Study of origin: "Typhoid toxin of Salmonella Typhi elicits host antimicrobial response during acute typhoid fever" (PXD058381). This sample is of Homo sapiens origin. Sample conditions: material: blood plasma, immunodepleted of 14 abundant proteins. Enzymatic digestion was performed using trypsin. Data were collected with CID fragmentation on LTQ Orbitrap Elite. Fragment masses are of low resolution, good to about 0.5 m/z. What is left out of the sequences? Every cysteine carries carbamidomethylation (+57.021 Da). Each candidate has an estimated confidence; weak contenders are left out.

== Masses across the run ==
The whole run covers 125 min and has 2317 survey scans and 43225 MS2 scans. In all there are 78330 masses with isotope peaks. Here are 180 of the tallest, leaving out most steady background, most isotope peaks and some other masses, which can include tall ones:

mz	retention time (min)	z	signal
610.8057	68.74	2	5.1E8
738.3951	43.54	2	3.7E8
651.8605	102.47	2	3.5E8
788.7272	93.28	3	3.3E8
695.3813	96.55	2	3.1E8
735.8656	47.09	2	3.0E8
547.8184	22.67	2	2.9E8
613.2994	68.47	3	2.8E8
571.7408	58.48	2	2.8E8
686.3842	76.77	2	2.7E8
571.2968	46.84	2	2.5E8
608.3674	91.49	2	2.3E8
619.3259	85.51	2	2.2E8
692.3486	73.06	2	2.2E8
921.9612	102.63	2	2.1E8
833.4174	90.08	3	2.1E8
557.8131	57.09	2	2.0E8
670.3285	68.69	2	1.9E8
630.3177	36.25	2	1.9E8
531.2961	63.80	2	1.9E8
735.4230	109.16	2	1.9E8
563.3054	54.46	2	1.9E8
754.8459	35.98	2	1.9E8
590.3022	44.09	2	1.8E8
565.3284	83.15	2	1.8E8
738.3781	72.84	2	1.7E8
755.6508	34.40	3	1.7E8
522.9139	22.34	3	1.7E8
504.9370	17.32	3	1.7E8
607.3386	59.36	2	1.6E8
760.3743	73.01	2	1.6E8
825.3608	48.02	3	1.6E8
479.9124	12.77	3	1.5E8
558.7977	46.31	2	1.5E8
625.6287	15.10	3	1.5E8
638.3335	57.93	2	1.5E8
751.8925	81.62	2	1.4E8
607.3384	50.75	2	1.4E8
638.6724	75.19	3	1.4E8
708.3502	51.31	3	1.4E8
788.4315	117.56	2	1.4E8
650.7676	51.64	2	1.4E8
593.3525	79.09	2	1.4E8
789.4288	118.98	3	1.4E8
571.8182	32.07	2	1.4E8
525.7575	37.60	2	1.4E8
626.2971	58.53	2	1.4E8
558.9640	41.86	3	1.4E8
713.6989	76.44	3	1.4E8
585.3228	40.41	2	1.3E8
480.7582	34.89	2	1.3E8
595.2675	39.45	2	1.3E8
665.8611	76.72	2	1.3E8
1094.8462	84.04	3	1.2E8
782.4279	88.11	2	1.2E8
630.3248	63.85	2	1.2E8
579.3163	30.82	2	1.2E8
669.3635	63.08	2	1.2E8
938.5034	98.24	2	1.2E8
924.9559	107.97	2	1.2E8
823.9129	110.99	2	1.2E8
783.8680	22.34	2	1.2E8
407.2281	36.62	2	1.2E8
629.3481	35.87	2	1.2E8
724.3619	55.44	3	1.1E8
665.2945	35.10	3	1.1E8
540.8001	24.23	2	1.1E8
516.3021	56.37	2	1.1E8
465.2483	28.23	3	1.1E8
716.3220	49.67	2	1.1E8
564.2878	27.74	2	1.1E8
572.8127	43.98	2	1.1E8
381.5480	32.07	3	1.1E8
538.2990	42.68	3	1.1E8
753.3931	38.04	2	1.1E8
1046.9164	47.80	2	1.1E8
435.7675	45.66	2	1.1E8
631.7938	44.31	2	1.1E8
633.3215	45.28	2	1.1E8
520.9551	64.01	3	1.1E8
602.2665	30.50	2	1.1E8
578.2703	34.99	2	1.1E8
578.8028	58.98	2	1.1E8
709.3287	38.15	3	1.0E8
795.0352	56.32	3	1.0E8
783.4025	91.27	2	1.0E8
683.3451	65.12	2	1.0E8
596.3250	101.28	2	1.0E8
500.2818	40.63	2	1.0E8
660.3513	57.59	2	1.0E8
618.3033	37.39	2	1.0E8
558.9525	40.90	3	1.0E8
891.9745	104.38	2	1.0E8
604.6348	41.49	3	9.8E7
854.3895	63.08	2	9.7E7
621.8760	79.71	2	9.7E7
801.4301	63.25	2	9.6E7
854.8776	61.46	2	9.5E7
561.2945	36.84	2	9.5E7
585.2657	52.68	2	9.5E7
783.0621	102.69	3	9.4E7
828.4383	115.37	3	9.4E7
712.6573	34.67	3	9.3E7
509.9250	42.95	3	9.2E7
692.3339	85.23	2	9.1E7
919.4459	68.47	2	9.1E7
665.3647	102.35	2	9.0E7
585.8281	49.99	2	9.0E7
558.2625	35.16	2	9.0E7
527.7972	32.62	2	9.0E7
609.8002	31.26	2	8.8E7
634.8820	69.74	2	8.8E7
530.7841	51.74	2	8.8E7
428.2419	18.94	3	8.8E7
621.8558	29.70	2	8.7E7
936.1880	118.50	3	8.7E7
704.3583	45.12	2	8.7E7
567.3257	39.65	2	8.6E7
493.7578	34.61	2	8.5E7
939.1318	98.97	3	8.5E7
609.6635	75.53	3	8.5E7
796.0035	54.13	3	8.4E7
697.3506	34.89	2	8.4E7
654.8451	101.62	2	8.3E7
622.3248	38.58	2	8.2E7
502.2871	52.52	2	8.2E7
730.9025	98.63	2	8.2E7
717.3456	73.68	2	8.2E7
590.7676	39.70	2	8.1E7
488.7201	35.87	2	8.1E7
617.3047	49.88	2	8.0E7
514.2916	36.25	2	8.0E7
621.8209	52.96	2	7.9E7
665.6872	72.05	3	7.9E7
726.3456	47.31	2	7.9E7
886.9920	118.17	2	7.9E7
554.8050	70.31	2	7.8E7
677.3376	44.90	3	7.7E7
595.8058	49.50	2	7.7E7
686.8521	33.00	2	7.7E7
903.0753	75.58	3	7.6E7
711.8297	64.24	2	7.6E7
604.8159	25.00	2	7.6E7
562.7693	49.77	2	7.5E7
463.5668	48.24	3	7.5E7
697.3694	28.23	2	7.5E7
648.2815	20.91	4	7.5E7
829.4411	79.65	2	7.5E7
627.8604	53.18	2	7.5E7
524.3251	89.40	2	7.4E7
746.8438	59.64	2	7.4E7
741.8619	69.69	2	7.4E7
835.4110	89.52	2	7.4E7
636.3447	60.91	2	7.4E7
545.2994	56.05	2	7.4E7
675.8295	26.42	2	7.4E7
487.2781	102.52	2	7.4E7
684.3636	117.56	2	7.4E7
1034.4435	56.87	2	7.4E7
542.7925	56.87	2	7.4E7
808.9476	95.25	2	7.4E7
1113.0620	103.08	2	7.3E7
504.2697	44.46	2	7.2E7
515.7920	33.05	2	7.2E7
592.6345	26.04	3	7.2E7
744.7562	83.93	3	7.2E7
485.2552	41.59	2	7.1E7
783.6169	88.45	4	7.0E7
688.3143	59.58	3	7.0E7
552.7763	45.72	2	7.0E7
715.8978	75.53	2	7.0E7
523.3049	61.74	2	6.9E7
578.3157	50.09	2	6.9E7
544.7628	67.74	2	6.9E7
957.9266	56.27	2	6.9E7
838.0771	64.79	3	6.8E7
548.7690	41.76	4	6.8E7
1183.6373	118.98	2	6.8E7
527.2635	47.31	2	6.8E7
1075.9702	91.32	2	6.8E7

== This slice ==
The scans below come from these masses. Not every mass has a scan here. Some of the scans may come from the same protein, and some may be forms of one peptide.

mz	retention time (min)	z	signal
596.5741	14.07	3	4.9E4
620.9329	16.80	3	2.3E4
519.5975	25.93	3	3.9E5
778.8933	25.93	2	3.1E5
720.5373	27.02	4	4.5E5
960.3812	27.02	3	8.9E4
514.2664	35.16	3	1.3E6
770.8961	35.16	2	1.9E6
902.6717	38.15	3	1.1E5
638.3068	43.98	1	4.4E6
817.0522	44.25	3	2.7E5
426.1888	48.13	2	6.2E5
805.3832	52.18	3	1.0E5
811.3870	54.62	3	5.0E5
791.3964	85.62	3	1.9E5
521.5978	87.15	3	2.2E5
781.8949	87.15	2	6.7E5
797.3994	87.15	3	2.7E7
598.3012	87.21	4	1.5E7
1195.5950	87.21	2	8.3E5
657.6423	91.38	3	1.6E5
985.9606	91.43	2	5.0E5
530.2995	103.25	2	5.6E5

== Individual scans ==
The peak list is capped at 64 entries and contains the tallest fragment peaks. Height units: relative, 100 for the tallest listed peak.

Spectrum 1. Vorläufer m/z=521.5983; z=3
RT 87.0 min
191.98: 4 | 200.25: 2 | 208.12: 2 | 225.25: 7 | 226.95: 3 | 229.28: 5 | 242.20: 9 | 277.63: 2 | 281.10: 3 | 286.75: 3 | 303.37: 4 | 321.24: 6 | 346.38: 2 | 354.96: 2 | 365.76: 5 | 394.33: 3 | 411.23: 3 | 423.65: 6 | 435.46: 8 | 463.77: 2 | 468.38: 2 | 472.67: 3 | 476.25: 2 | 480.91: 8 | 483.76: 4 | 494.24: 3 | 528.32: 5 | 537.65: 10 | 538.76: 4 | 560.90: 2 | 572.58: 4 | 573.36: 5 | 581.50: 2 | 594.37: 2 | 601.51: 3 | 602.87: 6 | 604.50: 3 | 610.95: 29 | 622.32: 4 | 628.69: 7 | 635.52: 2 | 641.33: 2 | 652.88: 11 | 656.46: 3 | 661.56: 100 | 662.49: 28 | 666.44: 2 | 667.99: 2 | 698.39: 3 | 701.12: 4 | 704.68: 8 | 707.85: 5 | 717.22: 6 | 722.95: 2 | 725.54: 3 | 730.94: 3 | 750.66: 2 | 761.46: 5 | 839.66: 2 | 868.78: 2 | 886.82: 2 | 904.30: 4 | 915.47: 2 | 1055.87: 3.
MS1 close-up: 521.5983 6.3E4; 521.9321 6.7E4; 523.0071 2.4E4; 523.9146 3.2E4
Peptide matches:
* LQTFLDDASPGDKR	99%
From: Apolipoprotein B-100 (APOB, P04114)
Peak annotations: y7^2 at 365.76 | y9^2 at 480.91 | y10^2 at 537.65 | y11^2 at 610.95 | y12^2 at 661.56 | b2 at 242.20 | b8 at 904.30 | b11^2 at 573.36 | y6-18 at 641.33

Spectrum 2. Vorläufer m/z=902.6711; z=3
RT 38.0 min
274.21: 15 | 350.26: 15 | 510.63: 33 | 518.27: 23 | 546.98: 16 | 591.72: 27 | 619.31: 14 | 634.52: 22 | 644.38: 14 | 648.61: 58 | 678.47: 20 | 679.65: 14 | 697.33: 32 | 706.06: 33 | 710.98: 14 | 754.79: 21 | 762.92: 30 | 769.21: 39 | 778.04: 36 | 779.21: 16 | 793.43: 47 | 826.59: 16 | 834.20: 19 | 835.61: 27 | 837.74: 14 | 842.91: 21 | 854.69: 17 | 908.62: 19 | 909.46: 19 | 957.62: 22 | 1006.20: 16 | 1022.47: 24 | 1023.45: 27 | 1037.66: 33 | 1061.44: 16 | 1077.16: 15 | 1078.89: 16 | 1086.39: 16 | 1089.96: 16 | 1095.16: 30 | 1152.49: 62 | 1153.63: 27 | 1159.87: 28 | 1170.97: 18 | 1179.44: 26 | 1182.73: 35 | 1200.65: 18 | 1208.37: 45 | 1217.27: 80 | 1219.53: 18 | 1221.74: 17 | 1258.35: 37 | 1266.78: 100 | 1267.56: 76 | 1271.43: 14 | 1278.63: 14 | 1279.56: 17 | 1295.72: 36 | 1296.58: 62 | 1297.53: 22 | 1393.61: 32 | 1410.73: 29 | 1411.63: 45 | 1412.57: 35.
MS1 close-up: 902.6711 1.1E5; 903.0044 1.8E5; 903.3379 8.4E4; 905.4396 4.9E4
Peptide matches:
* HLVCN[-17.0265]GDQDCLDGSDEDDCEDVR	60%
* HLVCNGDQ[-17.0265]DCLDGSDEDDCEDVR	10%
Localization is not certain.
From: Complement component C8 alpha chain (C8A, P07357), if the peptide is right
Peak annotations (first sequence): y2 at 274.21 | y4 at 518.27 | y5 at 678.47 | y6 at 793.43 | y7 at 908.62 | y8 at 1037.66 | y9 at 1152.49 | y11 at 1296.58 | y12 at 1411.63 | y13^2 at 762.92 | y14^2 at 842.91 | b3 at 350.26 | b4 at 510.63 | b9 at 1022.47 | b10 at 1182.73 | b11 at 1295.72 | b11^2 at 648.61 | b12 at 1410.73 | b12^2 at 706.06 | b14^2 at 778.04 | b15^2 at 835.61 | b17^2 at 957.62 | b19^2 at 1095.16 | b20^2 at 1159.87 | b21^2 at 1217.27 | b22^2 at 1266.78 | y14-18^2 at 834.20 | b14-18^2 at 769.21 | b15-18^2 at 826.59 | b18-18^2 at 1006.20 | y11-18 or b11-17 at 1278.63 | y9 iso1 at 1153.63 | y11 iso1 at 1297.53 | y12 iso1 at 1412.57

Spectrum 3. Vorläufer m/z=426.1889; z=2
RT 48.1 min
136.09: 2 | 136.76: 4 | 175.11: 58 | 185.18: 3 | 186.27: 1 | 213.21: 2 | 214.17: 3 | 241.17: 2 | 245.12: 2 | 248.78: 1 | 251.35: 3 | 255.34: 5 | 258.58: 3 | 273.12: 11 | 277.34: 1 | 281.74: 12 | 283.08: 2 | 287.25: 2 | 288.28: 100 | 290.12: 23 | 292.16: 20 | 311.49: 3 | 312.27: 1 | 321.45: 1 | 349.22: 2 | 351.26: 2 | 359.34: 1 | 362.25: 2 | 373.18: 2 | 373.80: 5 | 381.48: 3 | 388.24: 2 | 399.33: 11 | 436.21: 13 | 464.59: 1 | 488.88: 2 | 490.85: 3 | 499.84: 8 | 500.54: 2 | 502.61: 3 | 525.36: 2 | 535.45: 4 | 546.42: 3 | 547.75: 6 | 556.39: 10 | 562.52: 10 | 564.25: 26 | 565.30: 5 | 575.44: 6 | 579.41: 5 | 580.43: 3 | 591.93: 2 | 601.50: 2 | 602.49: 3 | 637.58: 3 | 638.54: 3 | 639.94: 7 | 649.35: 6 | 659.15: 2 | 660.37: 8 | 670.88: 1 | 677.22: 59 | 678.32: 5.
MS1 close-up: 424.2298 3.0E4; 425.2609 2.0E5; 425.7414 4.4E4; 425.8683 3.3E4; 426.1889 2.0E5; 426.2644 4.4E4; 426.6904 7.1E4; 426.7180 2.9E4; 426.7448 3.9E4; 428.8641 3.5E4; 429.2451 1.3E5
Peptide matches:
* SSGGDCIR	30%
From: Laminin subunit alpha-2 (LAMA2, P24043), if the peptide is right
Peak annotations: y2 at 288.28 | b6 at 564.25 | y4-18^2 at 273.12 | b3-18 at 214.17 | y1 or b2 at 175.11 | y6 or b7 at 677.22 | b6 iso1 at 565.30

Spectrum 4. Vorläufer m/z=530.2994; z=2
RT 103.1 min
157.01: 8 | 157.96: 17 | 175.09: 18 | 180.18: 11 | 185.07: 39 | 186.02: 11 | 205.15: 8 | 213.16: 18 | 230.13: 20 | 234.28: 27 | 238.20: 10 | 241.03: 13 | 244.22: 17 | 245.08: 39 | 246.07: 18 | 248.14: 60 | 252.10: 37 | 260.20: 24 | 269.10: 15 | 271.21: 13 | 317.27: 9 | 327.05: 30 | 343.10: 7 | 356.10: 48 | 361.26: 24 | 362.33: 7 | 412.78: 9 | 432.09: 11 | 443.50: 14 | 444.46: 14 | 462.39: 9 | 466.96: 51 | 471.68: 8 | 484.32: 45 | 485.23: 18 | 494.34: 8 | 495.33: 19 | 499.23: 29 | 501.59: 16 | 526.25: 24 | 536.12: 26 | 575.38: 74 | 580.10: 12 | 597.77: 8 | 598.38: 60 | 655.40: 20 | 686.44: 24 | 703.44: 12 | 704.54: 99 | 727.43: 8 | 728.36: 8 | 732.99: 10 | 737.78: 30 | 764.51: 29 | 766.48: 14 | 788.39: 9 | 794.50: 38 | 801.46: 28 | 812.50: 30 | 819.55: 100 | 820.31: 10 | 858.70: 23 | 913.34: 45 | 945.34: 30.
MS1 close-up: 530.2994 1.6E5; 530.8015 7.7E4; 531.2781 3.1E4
Peptide matches:
* ILEEIESVK	75%
From: POTE ankyrin domain family member B2 (POTEB2, H3BUK9) (or a close relative), if the peptide is right
Peak annotations: y4 at 462.39 | y5 at 575.38 | y6 at 704.54 | b3 at 356.10 | b5 at 598.38 | b6 at 727.43 | b8 at 913.34 | y6-18 at 686.44

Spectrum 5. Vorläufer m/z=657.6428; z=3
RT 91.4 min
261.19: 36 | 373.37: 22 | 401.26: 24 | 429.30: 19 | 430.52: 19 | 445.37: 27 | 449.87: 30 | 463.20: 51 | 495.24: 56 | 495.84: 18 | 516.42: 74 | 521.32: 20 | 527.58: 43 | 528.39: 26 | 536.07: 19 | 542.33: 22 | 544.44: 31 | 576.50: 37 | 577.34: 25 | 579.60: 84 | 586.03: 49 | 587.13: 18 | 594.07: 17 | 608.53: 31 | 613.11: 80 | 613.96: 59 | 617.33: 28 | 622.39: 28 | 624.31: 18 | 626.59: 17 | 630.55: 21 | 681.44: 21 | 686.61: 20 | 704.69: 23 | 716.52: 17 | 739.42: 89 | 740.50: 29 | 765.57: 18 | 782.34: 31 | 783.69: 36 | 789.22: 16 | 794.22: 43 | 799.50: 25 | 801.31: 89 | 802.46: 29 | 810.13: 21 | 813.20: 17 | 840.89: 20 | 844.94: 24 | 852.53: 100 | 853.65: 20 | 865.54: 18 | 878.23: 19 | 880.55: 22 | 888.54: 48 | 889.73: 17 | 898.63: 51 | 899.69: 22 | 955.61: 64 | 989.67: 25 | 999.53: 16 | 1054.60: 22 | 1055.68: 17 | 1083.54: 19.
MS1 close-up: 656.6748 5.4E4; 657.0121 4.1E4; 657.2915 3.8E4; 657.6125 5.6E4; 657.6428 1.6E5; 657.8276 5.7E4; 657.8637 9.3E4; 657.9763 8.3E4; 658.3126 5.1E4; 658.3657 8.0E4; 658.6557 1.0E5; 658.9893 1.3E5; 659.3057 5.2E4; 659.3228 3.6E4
Peptide matches:
* CLLFTFTAESPSEDPTR	90%
From: Coagulation factor XI (F11, P03951)
Peak annotations: y3 at 373.37 | y5 at 617.33 | y7 at 801.31 | y7^2 at 401.26 | y8 at 888.54 | b6 at 782.34 | b9 at 1083.54 | b9^2 at 542.33 | b10^2 at 586.03 | b16^2 at 898.63 | y7 iso1 at 802.46 | y8 iso1 at 889.73

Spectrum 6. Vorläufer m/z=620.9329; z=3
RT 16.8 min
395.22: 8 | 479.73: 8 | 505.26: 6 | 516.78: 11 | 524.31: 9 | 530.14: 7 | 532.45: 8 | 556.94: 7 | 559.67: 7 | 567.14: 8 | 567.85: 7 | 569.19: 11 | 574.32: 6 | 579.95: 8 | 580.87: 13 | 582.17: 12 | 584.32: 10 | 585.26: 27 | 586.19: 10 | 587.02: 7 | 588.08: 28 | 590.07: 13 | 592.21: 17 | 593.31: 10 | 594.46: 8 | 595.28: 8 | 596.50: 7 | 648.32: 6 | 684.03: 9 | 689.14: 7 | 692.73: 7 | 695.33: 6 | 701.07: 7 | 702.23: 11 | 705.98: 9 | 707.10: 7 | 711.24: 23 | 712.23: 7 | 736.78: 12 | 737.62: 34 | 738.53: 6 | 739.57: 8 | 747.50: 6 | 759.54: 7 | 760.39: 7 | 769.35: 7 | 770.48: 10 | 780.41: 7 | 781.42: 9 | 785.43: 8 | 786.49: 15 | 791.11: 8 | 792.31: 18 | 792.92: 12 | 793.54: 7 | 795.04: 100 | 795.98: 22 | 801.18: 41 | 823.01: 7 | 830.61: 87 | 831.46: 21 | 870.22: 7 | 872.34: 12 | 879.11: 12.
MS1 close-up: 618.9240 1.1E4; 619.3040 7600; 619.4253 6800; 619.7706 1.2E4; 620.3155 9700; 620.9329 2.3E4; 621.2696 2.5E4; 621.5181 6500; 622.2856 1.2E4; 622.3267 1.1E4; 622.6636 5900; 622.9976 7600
Peptide matches:
* NSADN[+0.9840]KVVCSCTEGYR	80%
* N[+0.9840]SADNKVVCSCTEGYR	5%
Localization is not certain.
From: Coagulation factor IX (F9, P00740)
Peak annotations (first sequence): y3 at 395.22 | y4 at 524.31 | y6 at 785.43 | y7 at 872.34 | y8^2 at 516.78 | y12^2 at 737.62 | y13^2 at 795.04 | y14^2 at 830.61

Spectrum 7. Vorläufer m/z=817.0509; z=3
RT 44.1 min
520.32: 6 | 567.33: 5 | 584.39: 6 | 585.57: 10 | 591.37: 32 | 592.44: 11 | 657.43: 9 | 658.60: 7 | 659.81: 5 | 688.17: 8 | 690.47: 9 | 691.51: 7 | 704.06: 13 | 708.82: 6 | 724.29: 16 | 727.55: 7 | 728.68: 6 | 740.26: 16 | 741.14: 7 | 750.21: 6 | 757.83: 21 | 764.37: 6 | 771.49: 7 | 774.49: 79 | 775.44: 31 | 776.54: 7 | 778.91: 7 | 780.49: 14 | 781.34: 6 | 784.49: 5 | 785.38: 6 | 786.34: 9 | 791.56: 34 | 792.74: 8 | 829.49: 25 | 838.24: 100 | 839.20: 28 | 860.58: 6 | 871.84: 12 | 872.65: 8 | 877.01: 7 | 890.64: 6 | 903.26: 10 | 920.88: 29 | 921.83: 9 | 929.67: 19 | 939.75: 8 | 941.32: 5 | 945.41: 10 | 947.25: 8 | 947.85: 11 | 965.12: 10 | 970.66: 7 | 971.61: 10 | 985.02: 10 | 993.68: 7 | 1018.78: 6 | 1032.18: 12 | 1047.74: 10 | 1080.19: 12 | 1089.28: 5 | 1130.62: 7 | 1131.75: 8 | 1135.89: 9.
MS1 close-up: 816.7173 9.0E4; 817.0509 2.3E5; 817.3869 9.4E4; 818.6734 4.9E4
Peptide matches:
* RQECSIPVCGQDQVTVAM[+15.9949]TPR via the M+1 peak	75%
* RQECSIPVCGQ[+0.9840]DQVTVAM[+15.9949]TPR	10%
From: Prothrombin (F2, P00734)
Peak annotations (first sequence): y4 at 520.32 | y5 at 591.37 | y6 at 690.47 | y7 at 791.56 | y8 at 890.64 | y9 at 1018.78 | y13^2 at 740.26 | y15^2 at 838.24 | b6 at 774.49 | b8 at 970.66 | b9 at 1130.62 | b17^2 at 965.12 | b19^2 at 1089.28 | b10-18^2 at 585.57 | b19-18^2 at 1080.19 | y5 iso1 at 592.44 | b6 iso1 at 775.44 | y7 iso1 at 792.74

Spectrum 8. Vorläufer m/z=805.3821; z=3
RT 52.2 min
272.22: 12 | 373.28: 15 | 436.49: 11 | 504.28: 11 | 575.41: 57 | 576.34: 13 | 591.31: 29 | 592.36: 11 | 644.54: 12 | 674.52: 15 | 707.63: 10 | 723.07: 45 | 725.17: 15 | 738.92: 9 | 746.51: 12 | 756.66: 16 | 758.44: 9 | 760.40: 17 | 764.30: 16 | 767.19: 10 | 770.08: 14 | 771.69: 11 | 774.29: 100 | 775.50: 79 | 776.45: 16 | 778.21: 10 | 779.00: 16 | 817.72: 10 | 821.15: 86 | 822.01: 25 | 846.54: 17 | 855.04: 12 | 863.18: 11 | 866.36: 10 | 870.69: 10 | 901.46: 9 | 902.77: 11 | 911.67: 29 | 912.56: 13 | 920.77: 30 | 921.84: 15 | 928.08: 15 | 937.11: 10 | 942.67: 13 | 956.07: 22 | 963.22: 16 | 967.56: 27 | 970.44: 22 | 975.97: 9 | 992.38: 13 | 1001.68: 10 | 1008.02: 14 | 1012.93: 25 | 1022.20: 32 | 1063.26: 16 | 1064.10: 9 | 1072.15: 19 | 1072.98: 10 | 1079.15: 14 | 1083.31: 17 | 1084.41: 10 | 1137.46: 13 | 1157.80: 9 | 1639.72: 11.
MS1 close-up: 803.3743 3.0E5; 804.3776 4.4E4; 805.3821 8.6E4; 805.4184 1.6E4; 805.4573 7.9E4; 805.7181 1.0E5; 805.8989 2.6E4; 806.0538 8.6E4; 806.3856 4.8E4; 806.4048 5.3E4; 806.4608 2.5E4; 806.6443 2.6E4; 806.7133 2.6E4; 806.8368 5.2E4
Peptide matches:
* RQECSIPVCGQD[-18.0106]QVTVAMTPR	35%
From: Prothrombin (F2, P00734), if the peptide is right
Peak annotations: y2 at 272.22 | y3 at 373.28 | y4 at 504.28 | y5 at 575.41 | y6 at 674.52 | y13^2 at 723.07 | y15^2 at 821.15 | b6 at 774.29 | b7^2 at 436.49 | b8 at 970.44 | b14 at 1639.72 | b16^2 at 920.77 | b17^2 at 956.07 | b19^2 at 1072.15 | y7-17 at 758.44 | b16-18^2 at 911.67 | b19-18^2 at 1063.26 | y5 iso1 at 576.34

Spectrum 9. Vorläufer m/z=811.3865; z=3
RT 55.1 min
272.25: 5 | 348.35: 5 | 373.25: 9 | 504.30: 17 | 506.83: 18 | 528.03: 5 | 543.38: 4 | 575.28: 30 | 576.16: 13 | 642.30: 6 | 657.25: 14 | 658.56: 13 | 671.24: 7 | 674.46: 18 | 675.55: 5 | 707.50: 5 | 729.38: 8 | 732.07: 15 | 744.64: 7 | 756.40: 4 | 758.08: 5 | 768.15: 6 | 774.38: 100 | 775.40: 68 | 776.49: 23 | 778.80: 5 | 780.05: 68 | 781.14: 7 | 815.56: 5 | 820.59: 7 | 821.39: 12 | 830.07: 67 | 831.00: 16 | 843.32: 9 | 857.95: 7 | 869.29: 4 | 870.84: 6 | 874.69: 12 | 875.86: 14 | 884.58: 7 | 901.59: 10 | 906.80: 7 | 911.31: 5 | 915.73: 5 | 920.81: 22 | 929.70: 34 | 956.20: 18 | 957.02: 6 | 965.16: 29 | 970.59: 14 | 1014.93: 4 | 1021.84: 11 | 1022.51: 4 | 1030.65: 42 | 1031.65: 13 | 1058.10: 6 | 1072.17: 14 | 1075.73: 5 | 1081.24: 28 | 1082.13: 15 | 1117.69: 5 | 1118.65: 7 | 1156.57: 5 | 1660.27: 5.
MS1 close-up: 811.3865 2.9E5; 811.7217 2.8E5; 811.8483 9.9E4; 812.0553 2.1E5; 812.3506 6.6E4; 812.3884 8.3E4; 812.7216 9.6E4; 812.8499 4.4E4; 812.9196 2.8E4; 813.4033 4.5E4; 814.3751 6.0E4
Peptide matches:
* RQECSIPVCGQDQVTVAMTPR	99%
From: Prothrombin (F2, P00734)
Peak annotations: y2 at 272.25 | y3 at 373.25 | y4 at 504.30 | y5 at 575.28 | y6 at 674.46 | y7 at 775.40 | y8 at 874.69 | y10 at 1117.69 | y13^2 at 732.07 | y15^2 at 830.07 | b6 at 774.38 | b8 at 970.59 | b11^2 at 658.56 | b13^2 at 780.05 | b16^2 at 929.70 | b17^2 at 965.16 | b18^2 at 1030.65 | b19^2 at 1081.24 | b6-18 at 756.40 | b14-18^2 at 820.59 | b17-18^2 at 956.20 | b19-18^2 at 1072.17 | y5 iso1 at 576.16 | y6 iso1 at 675.55 | y7 iso1 at 776.49

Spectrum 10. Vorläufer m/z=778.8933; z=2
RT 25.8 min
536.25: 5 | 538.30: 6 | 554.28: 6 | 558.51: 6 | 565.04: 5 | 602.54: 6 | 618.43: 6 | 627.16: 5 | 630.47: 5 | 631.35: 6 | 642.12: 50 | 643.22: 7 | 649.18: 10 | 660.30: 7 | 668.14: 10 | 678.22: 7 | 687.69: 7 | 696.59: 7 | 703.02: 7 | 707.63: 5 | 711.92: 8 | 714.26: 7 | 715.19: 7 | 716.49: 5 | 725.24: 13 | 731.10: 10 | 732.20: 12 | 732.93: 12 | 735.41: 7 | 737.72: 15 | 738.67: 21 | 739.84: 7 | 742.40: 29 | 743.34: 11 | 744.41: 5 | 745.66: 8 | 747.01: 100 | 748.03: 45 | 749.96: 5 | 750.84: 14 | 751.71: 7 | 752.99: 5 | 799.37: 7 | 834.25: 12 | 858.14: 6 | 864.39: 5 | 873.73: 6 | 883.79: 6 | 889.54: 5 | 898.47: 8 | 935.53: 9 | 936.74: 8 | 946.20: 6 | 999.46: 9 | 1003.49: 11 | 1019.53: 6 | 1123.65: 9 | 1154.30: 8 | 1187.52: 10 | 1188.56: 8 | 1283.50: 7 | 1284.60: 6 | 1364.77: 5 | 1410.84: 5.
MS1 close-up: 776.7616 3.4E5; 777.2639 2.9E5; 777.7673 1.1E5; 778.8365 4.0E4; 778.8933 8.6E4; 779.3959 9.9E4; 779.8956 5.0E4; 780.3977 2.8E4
Peptide matches:
* KLQSTTVMNPYM[+15.9949]K	90%
* KLQSTTVM[+15.9949]NPYMK	5%
Localization is not certain.
From: Apolipoprotein B-100 (APOB, P04114)
Peak annotations (first sequence): y4 at 554.28 | y6 at 799.37 | y7 at 898.47 | y8 at 999.46 | y10 at 1187.52 | b8 at 889.54 | b9 at 1003.49 | y4-18 at 536.25 | a6 at 631.35 | y10 iso1 at 1188.56

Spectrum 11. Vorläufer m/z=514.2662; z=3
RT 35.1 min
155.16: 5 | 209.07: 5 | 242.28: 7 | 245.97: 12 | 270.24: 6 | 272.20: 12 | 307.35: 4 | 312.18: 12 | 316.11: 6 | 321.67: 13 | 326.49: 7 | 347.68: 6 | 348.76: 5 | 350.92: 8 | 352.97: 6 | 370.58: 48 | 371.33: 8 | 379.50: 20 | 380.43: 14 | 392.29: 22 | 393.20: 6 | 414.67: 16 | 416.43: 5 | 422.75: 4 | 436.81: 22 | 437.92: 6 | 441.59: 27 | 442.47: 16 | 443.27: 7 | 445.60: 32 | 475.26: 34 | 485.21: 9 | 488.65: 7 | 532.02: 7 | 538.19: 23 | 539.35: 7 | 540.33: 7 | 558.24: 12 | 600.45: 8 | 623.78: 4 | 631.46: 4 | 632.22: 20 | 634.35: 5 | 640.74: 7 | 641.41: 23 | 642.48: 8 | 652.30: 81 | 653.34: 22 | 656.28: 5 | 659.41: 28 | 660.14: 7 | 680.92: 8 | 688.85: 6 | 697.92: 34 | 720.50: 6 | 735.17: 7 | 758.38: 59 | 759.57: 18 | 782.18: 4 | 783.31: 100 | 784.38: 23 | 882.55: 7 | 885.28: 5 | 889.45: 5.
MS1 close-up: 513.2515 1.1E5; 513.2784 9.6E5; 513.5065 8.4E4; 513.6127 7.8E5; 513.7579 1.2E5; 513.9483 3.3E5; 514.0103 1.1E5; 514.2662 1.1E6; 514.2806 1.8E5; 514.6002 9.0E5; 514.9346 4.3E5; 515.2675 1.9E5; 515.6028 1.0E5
Compared with scan 10, this peptide measures about 16.00 Da lighter. Shared peaks include that scan's b8. Shifted by that mass: that scan's y4 to 538.19, y6 to 783.31, y7 to 882.55.
Peptide matches:
* KLQSTTVMNPYMK	99%
From: Apolipoprotein B-100 (APOB, P04114)
Peak annotations: y4 at 538.19 | y5 at 652.30 | y6 at 783.31 | y6^2 at 392.29 | y7 at 882.55 | y7^2 at 441.59 | b2 at 242.28 | b5 at 558.24 | b6 at 659.41 | b7 at 758.38 | b7^2 at 379.50 | b8 at 889.45 | b8^2 at 445.60 | b11^2 at 632.22 | b12^2 at 697.92 | b5-18 at 540.33 | b6-17^2 or b6-18^2 at 321.67 | y11-18^2 or b6-18 at 641.41 | y4 iso1 at 539.35 | y5 iso1 at 653.34 | b7 iso1 at 759.57 | y6 iso1 at 784.38

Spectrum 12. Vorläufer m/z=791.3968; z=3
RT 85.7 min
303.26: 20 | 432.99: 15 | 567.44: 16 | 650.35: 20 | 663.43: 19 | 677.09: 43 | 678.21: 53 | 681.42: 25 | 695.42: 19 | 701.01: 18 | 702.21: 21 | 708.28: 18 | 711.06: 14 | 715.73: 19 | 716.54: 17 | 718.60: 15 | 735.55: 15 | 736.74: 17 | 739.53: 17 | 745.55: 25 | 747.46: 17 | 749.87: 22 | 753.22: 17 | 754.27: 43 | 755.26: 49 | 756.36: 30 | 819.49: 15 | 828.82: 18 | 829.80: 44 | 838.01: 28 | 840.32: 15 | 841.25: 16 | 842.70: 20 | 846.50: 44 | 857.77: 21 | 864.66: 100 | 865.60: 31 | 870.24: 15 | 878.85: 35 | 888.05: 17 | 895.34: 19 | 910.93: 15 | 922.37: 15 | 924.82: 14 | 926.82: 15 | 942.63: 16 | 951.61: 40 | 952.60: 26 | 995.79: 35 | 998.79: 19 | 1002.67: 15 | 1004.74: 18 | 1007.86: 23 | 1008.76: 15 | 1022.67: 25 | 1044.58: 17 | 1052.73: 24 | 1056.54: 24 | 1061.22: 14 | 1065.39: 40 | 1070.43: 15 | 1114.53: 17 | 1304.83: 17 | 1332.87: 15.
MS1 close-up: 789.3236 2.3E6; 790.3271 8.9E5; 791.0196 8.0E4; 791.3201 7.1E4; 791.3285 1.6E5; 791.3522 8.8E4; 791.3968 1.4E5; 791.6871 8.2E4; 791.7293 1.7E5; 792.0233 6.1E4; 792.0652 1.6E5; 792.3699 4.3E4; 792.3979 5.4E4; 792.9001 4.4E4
Peptide matches: no peptide assigned

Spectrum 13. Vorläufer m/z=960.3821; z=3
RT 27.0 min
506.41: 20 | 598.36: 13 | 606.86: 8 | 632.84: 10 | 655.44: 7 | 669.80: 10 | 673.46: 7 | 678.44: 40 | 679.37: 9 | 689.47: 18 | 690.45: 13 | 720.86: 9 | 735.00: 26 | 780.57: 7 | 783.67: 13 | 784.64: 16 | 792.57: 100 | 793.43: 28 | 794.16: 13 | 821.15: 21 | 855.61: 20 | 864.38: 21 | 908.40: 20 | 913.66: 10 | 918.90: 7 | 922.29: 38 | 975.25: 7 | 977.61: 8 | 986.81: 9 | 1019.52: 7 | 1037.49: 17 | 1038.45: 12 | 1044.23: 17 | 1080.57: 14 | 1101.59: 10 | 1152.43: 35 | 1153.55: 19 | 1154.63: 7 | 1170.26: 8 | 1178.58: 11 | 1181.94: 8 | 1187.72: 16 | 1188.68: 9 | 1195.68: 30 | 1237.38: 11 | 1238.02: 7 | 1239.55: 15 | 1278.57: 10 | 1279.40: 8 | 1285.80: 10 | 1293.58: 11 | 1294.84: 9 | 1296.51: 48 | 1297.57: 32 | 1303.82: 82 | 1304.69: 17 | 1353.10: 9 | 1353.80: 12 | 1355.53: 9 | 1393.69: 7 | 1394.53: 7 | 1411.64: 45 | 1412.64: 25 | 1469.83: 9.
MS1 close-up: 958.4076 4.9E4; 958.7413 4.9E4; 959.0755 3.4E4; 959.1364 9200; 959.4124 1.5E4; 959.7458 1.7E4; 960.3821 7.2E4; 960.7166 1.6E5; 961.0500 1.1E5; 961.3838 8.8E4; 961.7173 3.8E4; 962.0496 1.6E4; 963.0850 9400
Peptide matches:
* RHLVCNGDQDCLDGSDEDDCEDVR	99%
From: Complement component C8 alpha chain (C8A, P07357)
Peak annotations: y5 at 678.44 | y6 at 793.43 | y7 at 908.40 | y8 at 1037.49 | y9 at 1152.43 | y10 at 1239.55 | y11 at 1296.51 | y12 at 1411.64 | y20^2 at 1187.72 | y22^2 at 1293.58 | b4 at 506.41 | b6 at 780.57 | b9 at 1080.57 | b10 at 1195.68 | b10^2 at 598.36 | b11 at 1355.53 | b13^2 at 792.57 | b14^2 at 821.15 | b15^2 at 864.38 | b16^2 at 922.29 | b17^2 at 986.81 | b18^2 at 1044.23 | b19^2 at 1101.59 | b22^2 at 1303.82 | y8-18 at 1019.52 | y11-18 at 1278.57 | y12-17 at 1394.53 | b13-18^2 at 783.67 | b15-18^2 at 855.61 | b17-18^2 at 977.61 | b12^2 or b19^3 at 735.00 | b10-17 or y20-18^2 at 1178.58 | b23^2 or y23-18^2 at 1353.10 | y5 iso1 at 679.37 | y8 iso1 at 1038.45 | y9 iso1 at 1153.55 | y11-18 iso1 at 1279.40 | y11 iso1 at 1297.57 | y12 iso1 at 1412.64

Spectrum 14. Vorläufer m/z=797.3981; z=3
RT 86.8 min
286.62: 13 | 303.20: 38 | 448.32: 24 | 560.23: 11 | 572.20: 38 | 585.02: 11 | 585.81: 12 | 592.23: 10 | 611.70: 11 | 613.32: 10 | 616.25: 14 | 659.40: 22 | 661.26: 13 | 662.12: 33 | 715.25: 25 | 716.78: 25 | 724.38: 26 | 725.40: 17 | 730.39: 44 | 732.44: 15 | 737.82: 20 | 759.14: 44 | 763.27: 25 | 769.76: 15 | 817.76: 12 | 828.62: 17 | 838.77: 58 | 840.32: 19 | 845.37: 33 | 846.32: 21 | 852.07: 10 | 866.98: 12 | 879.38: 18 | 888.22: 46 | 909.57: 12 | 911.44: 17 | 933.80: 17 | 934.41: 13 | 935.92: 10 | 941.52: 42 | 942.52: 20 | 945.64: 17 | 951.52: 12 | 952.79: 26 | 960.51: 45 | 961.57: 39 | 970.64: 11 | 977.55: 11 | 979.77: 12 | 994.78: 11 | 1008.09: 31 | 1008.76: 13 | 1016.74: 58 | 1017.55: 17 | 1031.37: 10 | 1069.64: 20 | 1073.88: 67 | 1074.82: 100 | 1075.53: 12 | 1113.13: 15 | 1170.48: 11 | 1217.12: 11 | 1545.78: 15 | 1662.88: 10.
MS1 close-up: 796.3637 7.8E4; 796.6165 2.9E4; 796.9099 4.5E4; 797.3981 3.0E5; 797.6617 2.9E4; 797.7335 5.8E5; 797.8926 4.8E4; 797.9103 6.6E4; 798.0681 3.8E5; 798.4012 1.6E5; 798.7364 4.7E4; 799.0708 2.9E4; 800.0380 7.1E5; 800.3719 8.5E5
Peptide matches:
* DKDQEVLLQTFLDDASPGDKR	99%
From: Apolipoprotein B-100 (APOB, P04114)
Peak annotations: y2 at 303.20 | y5 at 572.20 | y5^2 at 286.62 | y7 at 730.39 | y8 at 845.37 | y9 at 960.51 | y12^2 at 661.26 | y15^2 at 838.77 | y16^2 at 888.22 | y17^2 at 952.79 | y18^2 at 1016.74 | y19^2 at 1073.88 | y20^3 at 759.14 | b5 at 616.25 | b6 at 715.25 | b8 at 941.52 | b9 at 1069.64 | b10 at 1170.48 | b10^2 at 585.81 | b13 at 1545.78 | y6 or b11^2 at 659.40 | y8 iso1 at 846.32 | b8 iso1 at 942.52

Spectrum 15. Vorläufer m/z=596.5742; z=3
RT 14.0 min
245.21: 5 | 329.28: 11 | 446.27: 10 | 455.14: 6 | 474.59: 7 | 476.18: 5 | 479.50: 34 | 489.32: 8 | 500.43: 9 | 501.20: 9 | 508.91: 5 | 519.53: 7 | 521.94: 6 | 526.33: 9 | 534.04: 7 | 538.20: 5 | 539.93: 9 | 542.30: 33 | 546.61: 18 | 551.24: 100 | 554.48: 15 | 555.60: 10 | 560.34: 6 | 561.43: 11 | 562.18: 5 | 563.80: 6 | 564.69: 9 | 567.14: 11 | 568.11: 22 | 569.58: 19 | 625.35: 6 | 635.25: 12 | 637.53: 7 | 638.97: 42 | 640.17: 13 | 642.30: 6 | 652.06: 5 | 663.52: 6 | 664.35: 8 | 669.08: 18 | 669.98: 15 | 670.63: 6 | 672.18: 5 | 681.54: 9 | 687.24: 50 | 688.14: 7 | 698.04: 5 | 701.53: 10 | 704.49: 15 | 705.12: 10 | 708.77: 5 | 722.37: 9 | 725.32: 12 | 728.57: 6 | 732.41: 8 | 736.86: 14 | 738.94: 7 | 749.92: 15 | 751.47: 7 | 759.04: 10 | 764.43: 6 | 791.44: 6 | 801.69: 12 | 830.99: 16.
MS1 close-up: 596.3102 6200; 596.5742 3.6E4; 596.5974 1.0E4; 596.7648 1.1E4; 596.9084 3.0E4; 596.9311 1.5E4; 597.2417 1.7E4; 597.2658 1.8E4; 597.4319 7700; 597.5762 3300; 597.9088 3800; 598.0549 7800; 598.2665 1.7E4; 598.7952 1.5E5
Peptide matches:
* ECDNPAPQN[+0.9840]GGASCPGR	50%
From: Complement component C8 alpha chain (C8A, P07357), if the peptide is right
Peak annotations: y3 at 329.28 | y4 at 489.32 | y7 at 704.49 | y11^2 at 551.24 | y13^2 at 635.25 | y15^2 at 749.92 | b6 at 687.24 | y11-18^2 or b10^2 at 542.30 | b6 iso1 at 688.14

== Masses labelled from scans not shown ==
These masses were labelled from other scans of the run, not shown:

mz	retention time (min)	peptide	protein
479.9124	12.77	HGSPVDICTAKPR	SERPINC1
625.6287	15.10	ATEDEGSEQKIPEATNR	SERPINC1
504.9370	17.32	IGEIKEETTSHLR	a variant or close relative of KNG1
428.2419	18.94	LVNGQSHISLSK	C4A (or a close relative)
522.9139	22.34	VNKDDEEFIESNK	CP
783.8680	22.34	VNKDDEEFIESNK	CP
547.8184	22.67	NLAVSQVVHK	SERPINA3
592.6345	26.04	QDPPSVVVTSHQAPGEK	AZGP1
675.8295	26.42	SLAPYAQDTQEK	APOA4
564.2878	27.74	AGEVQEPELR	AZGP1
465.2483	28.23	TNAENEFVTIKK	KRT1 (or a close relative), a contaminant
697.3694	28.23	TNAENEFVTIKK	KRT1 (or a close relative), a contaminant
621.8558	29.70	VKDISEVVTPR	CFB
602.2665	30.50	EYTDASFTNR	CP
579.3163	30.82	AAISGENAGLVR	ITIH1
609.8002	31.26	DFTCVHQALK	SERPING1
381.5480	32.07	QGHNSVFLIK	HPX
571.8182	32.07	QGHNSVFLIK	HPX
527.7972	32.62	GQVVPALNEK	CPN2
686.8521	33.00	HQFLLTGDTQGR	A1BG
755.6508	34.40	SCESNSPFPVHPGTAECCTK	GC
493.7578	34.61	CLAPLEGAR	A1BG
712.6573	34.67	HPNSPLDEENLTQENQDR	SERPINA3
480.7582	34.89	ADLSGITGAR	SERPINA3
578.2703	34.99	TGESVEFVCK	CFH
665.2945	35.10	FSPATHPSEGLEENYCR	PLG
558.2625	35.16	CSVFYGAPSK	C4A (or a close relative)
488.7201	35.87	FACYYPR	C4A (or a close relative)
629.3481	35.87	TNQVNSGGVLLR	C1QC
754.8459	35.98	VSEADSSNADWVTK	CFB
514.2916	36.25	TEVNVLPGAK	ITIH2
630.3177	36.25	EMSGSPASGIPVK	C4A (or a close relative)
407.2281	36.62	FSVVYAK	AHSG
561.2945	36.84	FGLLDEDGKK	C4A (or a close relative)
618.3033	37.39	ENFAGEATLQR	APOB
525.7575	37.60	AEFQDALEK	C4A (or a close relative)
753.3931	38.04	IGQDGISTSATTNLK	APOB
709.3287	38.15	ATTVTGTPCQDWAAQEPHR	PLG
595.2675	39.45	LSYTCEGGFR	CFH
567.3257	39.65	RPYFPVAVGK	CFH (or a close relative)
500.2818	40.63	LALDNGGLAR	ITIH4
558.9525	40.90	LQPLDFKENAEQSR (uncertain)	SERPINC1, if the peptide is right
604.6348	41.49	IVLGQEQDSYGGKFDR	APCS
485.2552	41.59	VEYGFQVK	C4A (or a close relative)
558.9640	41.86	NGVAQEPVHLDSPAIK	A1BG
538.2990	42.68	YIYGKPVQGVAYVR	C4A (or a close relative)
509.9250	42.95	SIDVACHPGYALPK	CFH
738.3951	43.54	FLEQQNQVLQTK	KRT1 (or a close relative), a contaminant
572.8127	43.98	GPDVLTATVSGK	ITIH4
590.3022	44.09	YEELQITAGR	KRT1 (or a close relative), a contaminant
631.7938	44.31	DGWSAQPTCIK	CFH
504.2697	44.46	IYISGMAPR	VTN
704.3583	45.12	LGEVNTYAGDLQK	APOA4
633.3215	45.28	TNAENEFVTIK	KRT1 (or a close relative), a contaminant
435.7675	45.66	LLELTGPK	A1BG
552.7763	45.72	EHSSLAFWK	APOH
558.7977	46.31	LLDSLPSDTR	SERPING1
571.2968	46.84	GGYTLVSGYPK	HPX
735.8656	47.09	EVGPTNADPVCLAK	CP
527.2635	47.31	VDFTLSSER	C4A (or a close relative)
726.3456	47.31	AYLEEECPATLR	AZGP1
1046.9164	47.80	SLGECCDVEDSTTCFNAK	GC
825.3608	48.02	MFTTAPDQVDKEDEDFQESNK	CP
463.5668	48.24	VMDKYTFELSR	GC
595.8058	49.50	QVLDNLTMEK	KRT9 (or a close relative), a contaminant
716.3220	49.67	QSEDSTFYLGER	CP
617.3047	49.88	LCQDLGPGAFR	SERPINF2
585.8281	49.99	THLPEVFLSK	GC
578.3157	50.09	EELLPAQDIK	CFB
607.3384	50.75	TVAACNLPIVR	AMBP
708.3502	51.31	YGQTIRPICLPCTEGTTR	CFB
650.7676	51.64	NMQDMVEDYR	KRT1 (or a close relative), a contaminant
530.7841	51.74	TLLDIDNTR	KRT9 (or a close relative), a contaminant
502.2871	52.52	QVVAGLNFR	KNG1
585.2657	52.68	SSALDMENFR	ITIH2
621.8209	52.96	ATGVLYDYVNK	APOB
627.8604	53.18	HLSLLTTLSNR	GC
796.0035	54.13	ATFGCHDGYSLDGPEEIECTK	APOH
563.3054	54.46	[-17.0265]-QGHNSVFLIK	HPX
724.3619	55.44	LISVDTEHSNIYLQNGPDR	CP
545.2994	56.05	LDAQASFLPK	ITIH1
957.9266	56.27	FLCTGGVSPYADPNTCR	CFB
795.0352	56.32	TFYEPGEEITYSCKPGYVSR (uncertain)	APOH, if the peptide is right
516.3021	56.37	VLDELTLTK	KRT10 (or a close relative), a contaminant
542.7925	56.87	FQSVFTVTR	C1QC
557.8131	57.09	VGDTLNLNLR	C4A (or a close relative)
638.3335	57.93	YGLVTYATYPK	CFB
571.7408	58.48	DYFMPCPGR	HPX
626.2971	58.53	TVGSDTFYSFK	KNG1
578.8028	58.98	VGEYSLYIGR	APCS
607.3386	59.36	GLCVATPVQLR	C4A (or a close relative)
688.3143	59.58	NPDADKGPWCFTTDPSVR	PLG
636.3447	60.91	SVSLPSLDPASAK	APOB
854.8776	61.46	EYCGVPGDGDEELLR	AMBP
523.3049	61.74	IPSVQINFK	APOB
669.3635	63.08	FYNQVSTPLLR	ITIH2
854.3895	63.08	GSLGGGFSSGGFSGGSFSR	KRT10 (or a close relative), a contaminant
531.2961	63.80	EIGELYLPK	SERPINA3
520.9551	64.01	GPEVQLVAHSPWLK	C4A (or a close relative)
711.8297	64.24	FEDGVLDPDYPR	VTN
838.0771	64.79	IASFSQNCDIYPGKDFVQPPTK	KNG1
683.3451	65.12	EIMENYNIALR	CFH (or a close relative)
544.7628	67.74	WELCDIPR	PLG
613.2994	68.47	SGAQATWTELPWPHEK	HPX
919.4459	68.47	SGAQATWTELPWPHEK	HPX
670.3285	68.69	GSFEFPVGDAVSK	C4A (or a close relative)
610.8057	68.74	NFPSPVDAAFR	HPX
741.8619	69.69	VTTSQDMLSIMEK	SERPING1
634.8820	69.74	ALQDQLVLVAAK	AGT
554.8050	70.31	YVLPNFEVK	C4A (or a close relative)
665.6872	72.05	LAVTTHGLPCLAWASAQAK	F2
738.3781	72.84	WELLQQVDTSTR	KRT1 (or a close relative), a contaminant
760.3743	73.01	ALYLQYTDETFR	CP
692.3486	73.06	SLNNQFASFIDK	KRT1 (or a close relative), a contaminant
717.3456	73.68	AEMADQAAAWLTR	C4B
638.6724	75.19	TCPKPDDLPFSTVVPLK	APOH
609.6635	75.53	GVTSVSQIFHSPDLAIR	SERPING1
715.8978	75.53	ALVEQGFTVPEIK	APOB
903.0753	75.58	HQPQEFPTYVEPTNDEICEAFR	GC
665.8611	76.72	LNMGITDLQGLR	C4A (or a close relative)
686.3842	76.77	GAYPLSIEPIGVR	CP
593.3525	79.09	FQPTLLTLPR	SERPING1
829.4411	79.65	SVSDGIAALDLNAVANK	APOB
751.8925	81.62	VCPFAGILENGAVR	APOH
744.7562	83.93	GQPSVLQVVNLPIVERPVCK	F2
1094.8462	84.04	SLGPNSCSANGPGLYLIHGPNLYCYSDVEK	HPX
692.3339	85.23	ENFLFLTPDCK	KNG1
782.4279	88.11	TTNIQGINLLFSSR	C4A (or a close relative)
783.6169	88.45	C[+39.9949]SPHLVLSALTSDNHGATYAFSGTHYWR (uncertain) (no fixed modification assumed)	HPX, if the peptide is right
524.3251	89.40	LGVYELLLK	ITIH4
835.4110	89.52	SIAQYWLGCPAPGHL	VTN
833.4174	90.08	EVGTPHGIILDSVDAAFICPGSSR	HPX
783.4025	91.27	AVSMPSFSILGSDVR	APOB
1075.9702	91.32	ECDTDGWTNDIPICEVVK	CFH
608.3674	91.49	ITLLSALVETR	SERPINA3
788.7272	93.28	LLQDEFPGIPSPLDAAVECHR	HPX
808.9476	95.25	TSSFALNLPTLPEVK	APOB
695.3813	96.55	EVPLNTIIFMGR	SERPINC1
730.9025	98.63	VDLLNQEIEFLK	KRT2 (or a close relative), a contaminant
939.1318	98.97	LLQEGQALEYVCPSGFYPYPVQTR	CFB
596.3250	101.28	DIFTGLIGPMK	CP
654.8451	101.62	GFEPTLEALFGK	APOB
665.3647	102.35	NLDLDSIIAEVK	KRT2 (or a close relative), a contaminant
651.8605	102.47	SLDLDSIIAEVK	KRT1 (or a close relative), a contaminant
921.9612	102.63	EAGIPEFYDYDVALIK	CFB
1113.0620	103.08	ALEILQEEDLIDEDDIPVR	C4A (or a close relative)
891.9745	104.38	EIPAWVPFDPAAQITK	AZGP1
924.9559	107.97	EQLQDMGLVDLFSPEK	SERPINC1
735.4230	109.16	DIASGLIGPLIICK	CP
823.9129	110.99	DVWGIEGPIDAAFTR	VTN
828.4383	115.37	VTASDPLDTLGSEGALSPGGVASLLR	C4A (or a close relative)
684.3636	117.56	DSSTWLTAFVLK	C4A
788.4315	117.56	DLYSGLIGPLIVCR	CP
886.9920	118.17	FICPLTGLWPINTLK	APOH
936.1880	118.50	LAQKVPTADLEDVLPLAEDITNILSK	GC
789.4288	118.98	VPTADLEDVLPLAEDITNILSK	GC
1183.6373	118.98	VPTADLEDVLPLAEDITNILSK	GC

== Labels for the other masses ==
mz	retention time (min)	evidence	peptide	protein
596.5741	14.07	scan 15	ECDNPAPQN[+0.9840]GGASCPGR (uncertain)	C8A, if the peptide is right
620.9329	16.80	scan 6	NSADN[+0.9840]KVVCSCTEGYR (site uncertain)	F9
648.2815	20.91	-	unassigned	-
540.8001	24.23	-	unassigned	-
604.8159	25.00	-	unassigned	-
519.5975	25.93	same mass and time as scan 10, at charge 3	KLQSTTVMNPYM[+15.9949]K (site uncertain)	APOB
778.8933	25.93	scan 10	KLQSTTVMNPYM[+15.9949]K (site uncertain)	APOB
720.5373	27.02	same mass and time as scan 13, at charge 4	RHLVCNGDQDCLDGSDEDDCEDVR	C8A
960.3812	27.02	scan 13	RHLVCNGDQDCLDGSDEDDCEDVR	C8A
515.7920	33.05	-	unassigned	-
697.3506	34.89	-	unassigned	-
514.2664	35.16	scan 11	KLQSTTVMNPYMK	APOB
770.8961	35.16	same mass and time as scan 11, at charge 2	KLQSTTVMNPYMK	APOB
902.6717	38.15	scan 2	HLVCN[-17.0265]GDQDCLDGSDEDDCEDVR (uncertain)	C8A, if the peptide is right
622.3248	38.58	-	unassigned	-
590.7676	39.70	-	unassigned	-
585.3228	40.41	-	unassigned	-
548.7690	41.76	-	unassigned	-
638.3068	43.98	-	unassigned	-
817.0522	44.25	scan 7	RQECSIPVCGQDQVTVAM[+15.9949]TPR via the M+1 peak (modification uncertain)	F2
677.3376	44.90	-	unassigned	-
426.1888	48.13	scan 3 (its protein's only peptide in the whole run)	SSGGDCIR (only a guess)	LAMA2, if the peptide is right (rests on one peptide)
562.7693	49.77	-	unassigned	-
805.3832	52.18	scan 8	RQECSIPVCGQD[-18.0106]QVTVAMTPR (only a guess)	F2, if the peptide is right
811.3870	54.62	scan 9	RQECSIPVCGQDQVTVAMTPR	F2
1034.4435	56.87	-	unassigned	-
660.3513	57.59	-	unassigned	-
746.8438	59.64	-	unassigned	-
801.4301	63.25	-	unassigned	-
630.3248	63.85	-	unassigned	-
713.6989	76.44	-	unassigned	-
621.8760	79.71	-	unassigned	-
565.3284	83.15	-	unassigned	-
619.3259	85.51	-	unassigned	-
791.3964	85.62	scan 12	unassigned	-
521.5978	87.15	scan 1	LQTFLDDASPGDKR	APOB
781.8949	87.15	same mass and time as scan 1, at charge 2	LQTFLDDASPGDKR	APOB
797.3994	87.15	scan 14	DKDQEVLLQTFLDDASPGDKR	APOB
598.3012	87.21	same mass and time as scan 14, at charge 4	DKDQEVLLQTFLDDASPGDKR	APOB
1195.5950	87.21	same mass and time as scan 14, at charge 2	DKDQEVLLQTFLDDASPGDKR	APOB
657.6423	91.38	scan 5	CLLFTFTAESPSEDPTR	F11
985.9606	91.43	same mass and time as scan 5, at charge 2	CLLFTFTAESPSEDPTR	F11
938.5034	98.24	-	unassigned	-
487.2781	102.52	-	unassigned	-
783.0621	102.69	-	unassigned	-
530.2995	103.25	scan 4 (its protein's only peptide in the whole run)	ILEEIESVK (uncertain)	POTEB2 (or a close relative), if the peptide is right (rests on one peptide)

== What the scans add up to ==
- Scans 1, 10, 11 and 14: 3 peptides of Apolipoprotein B-100 (APOB, P04114). These scans cover residues 538-558 and 4541-4553 of its 4563 residues.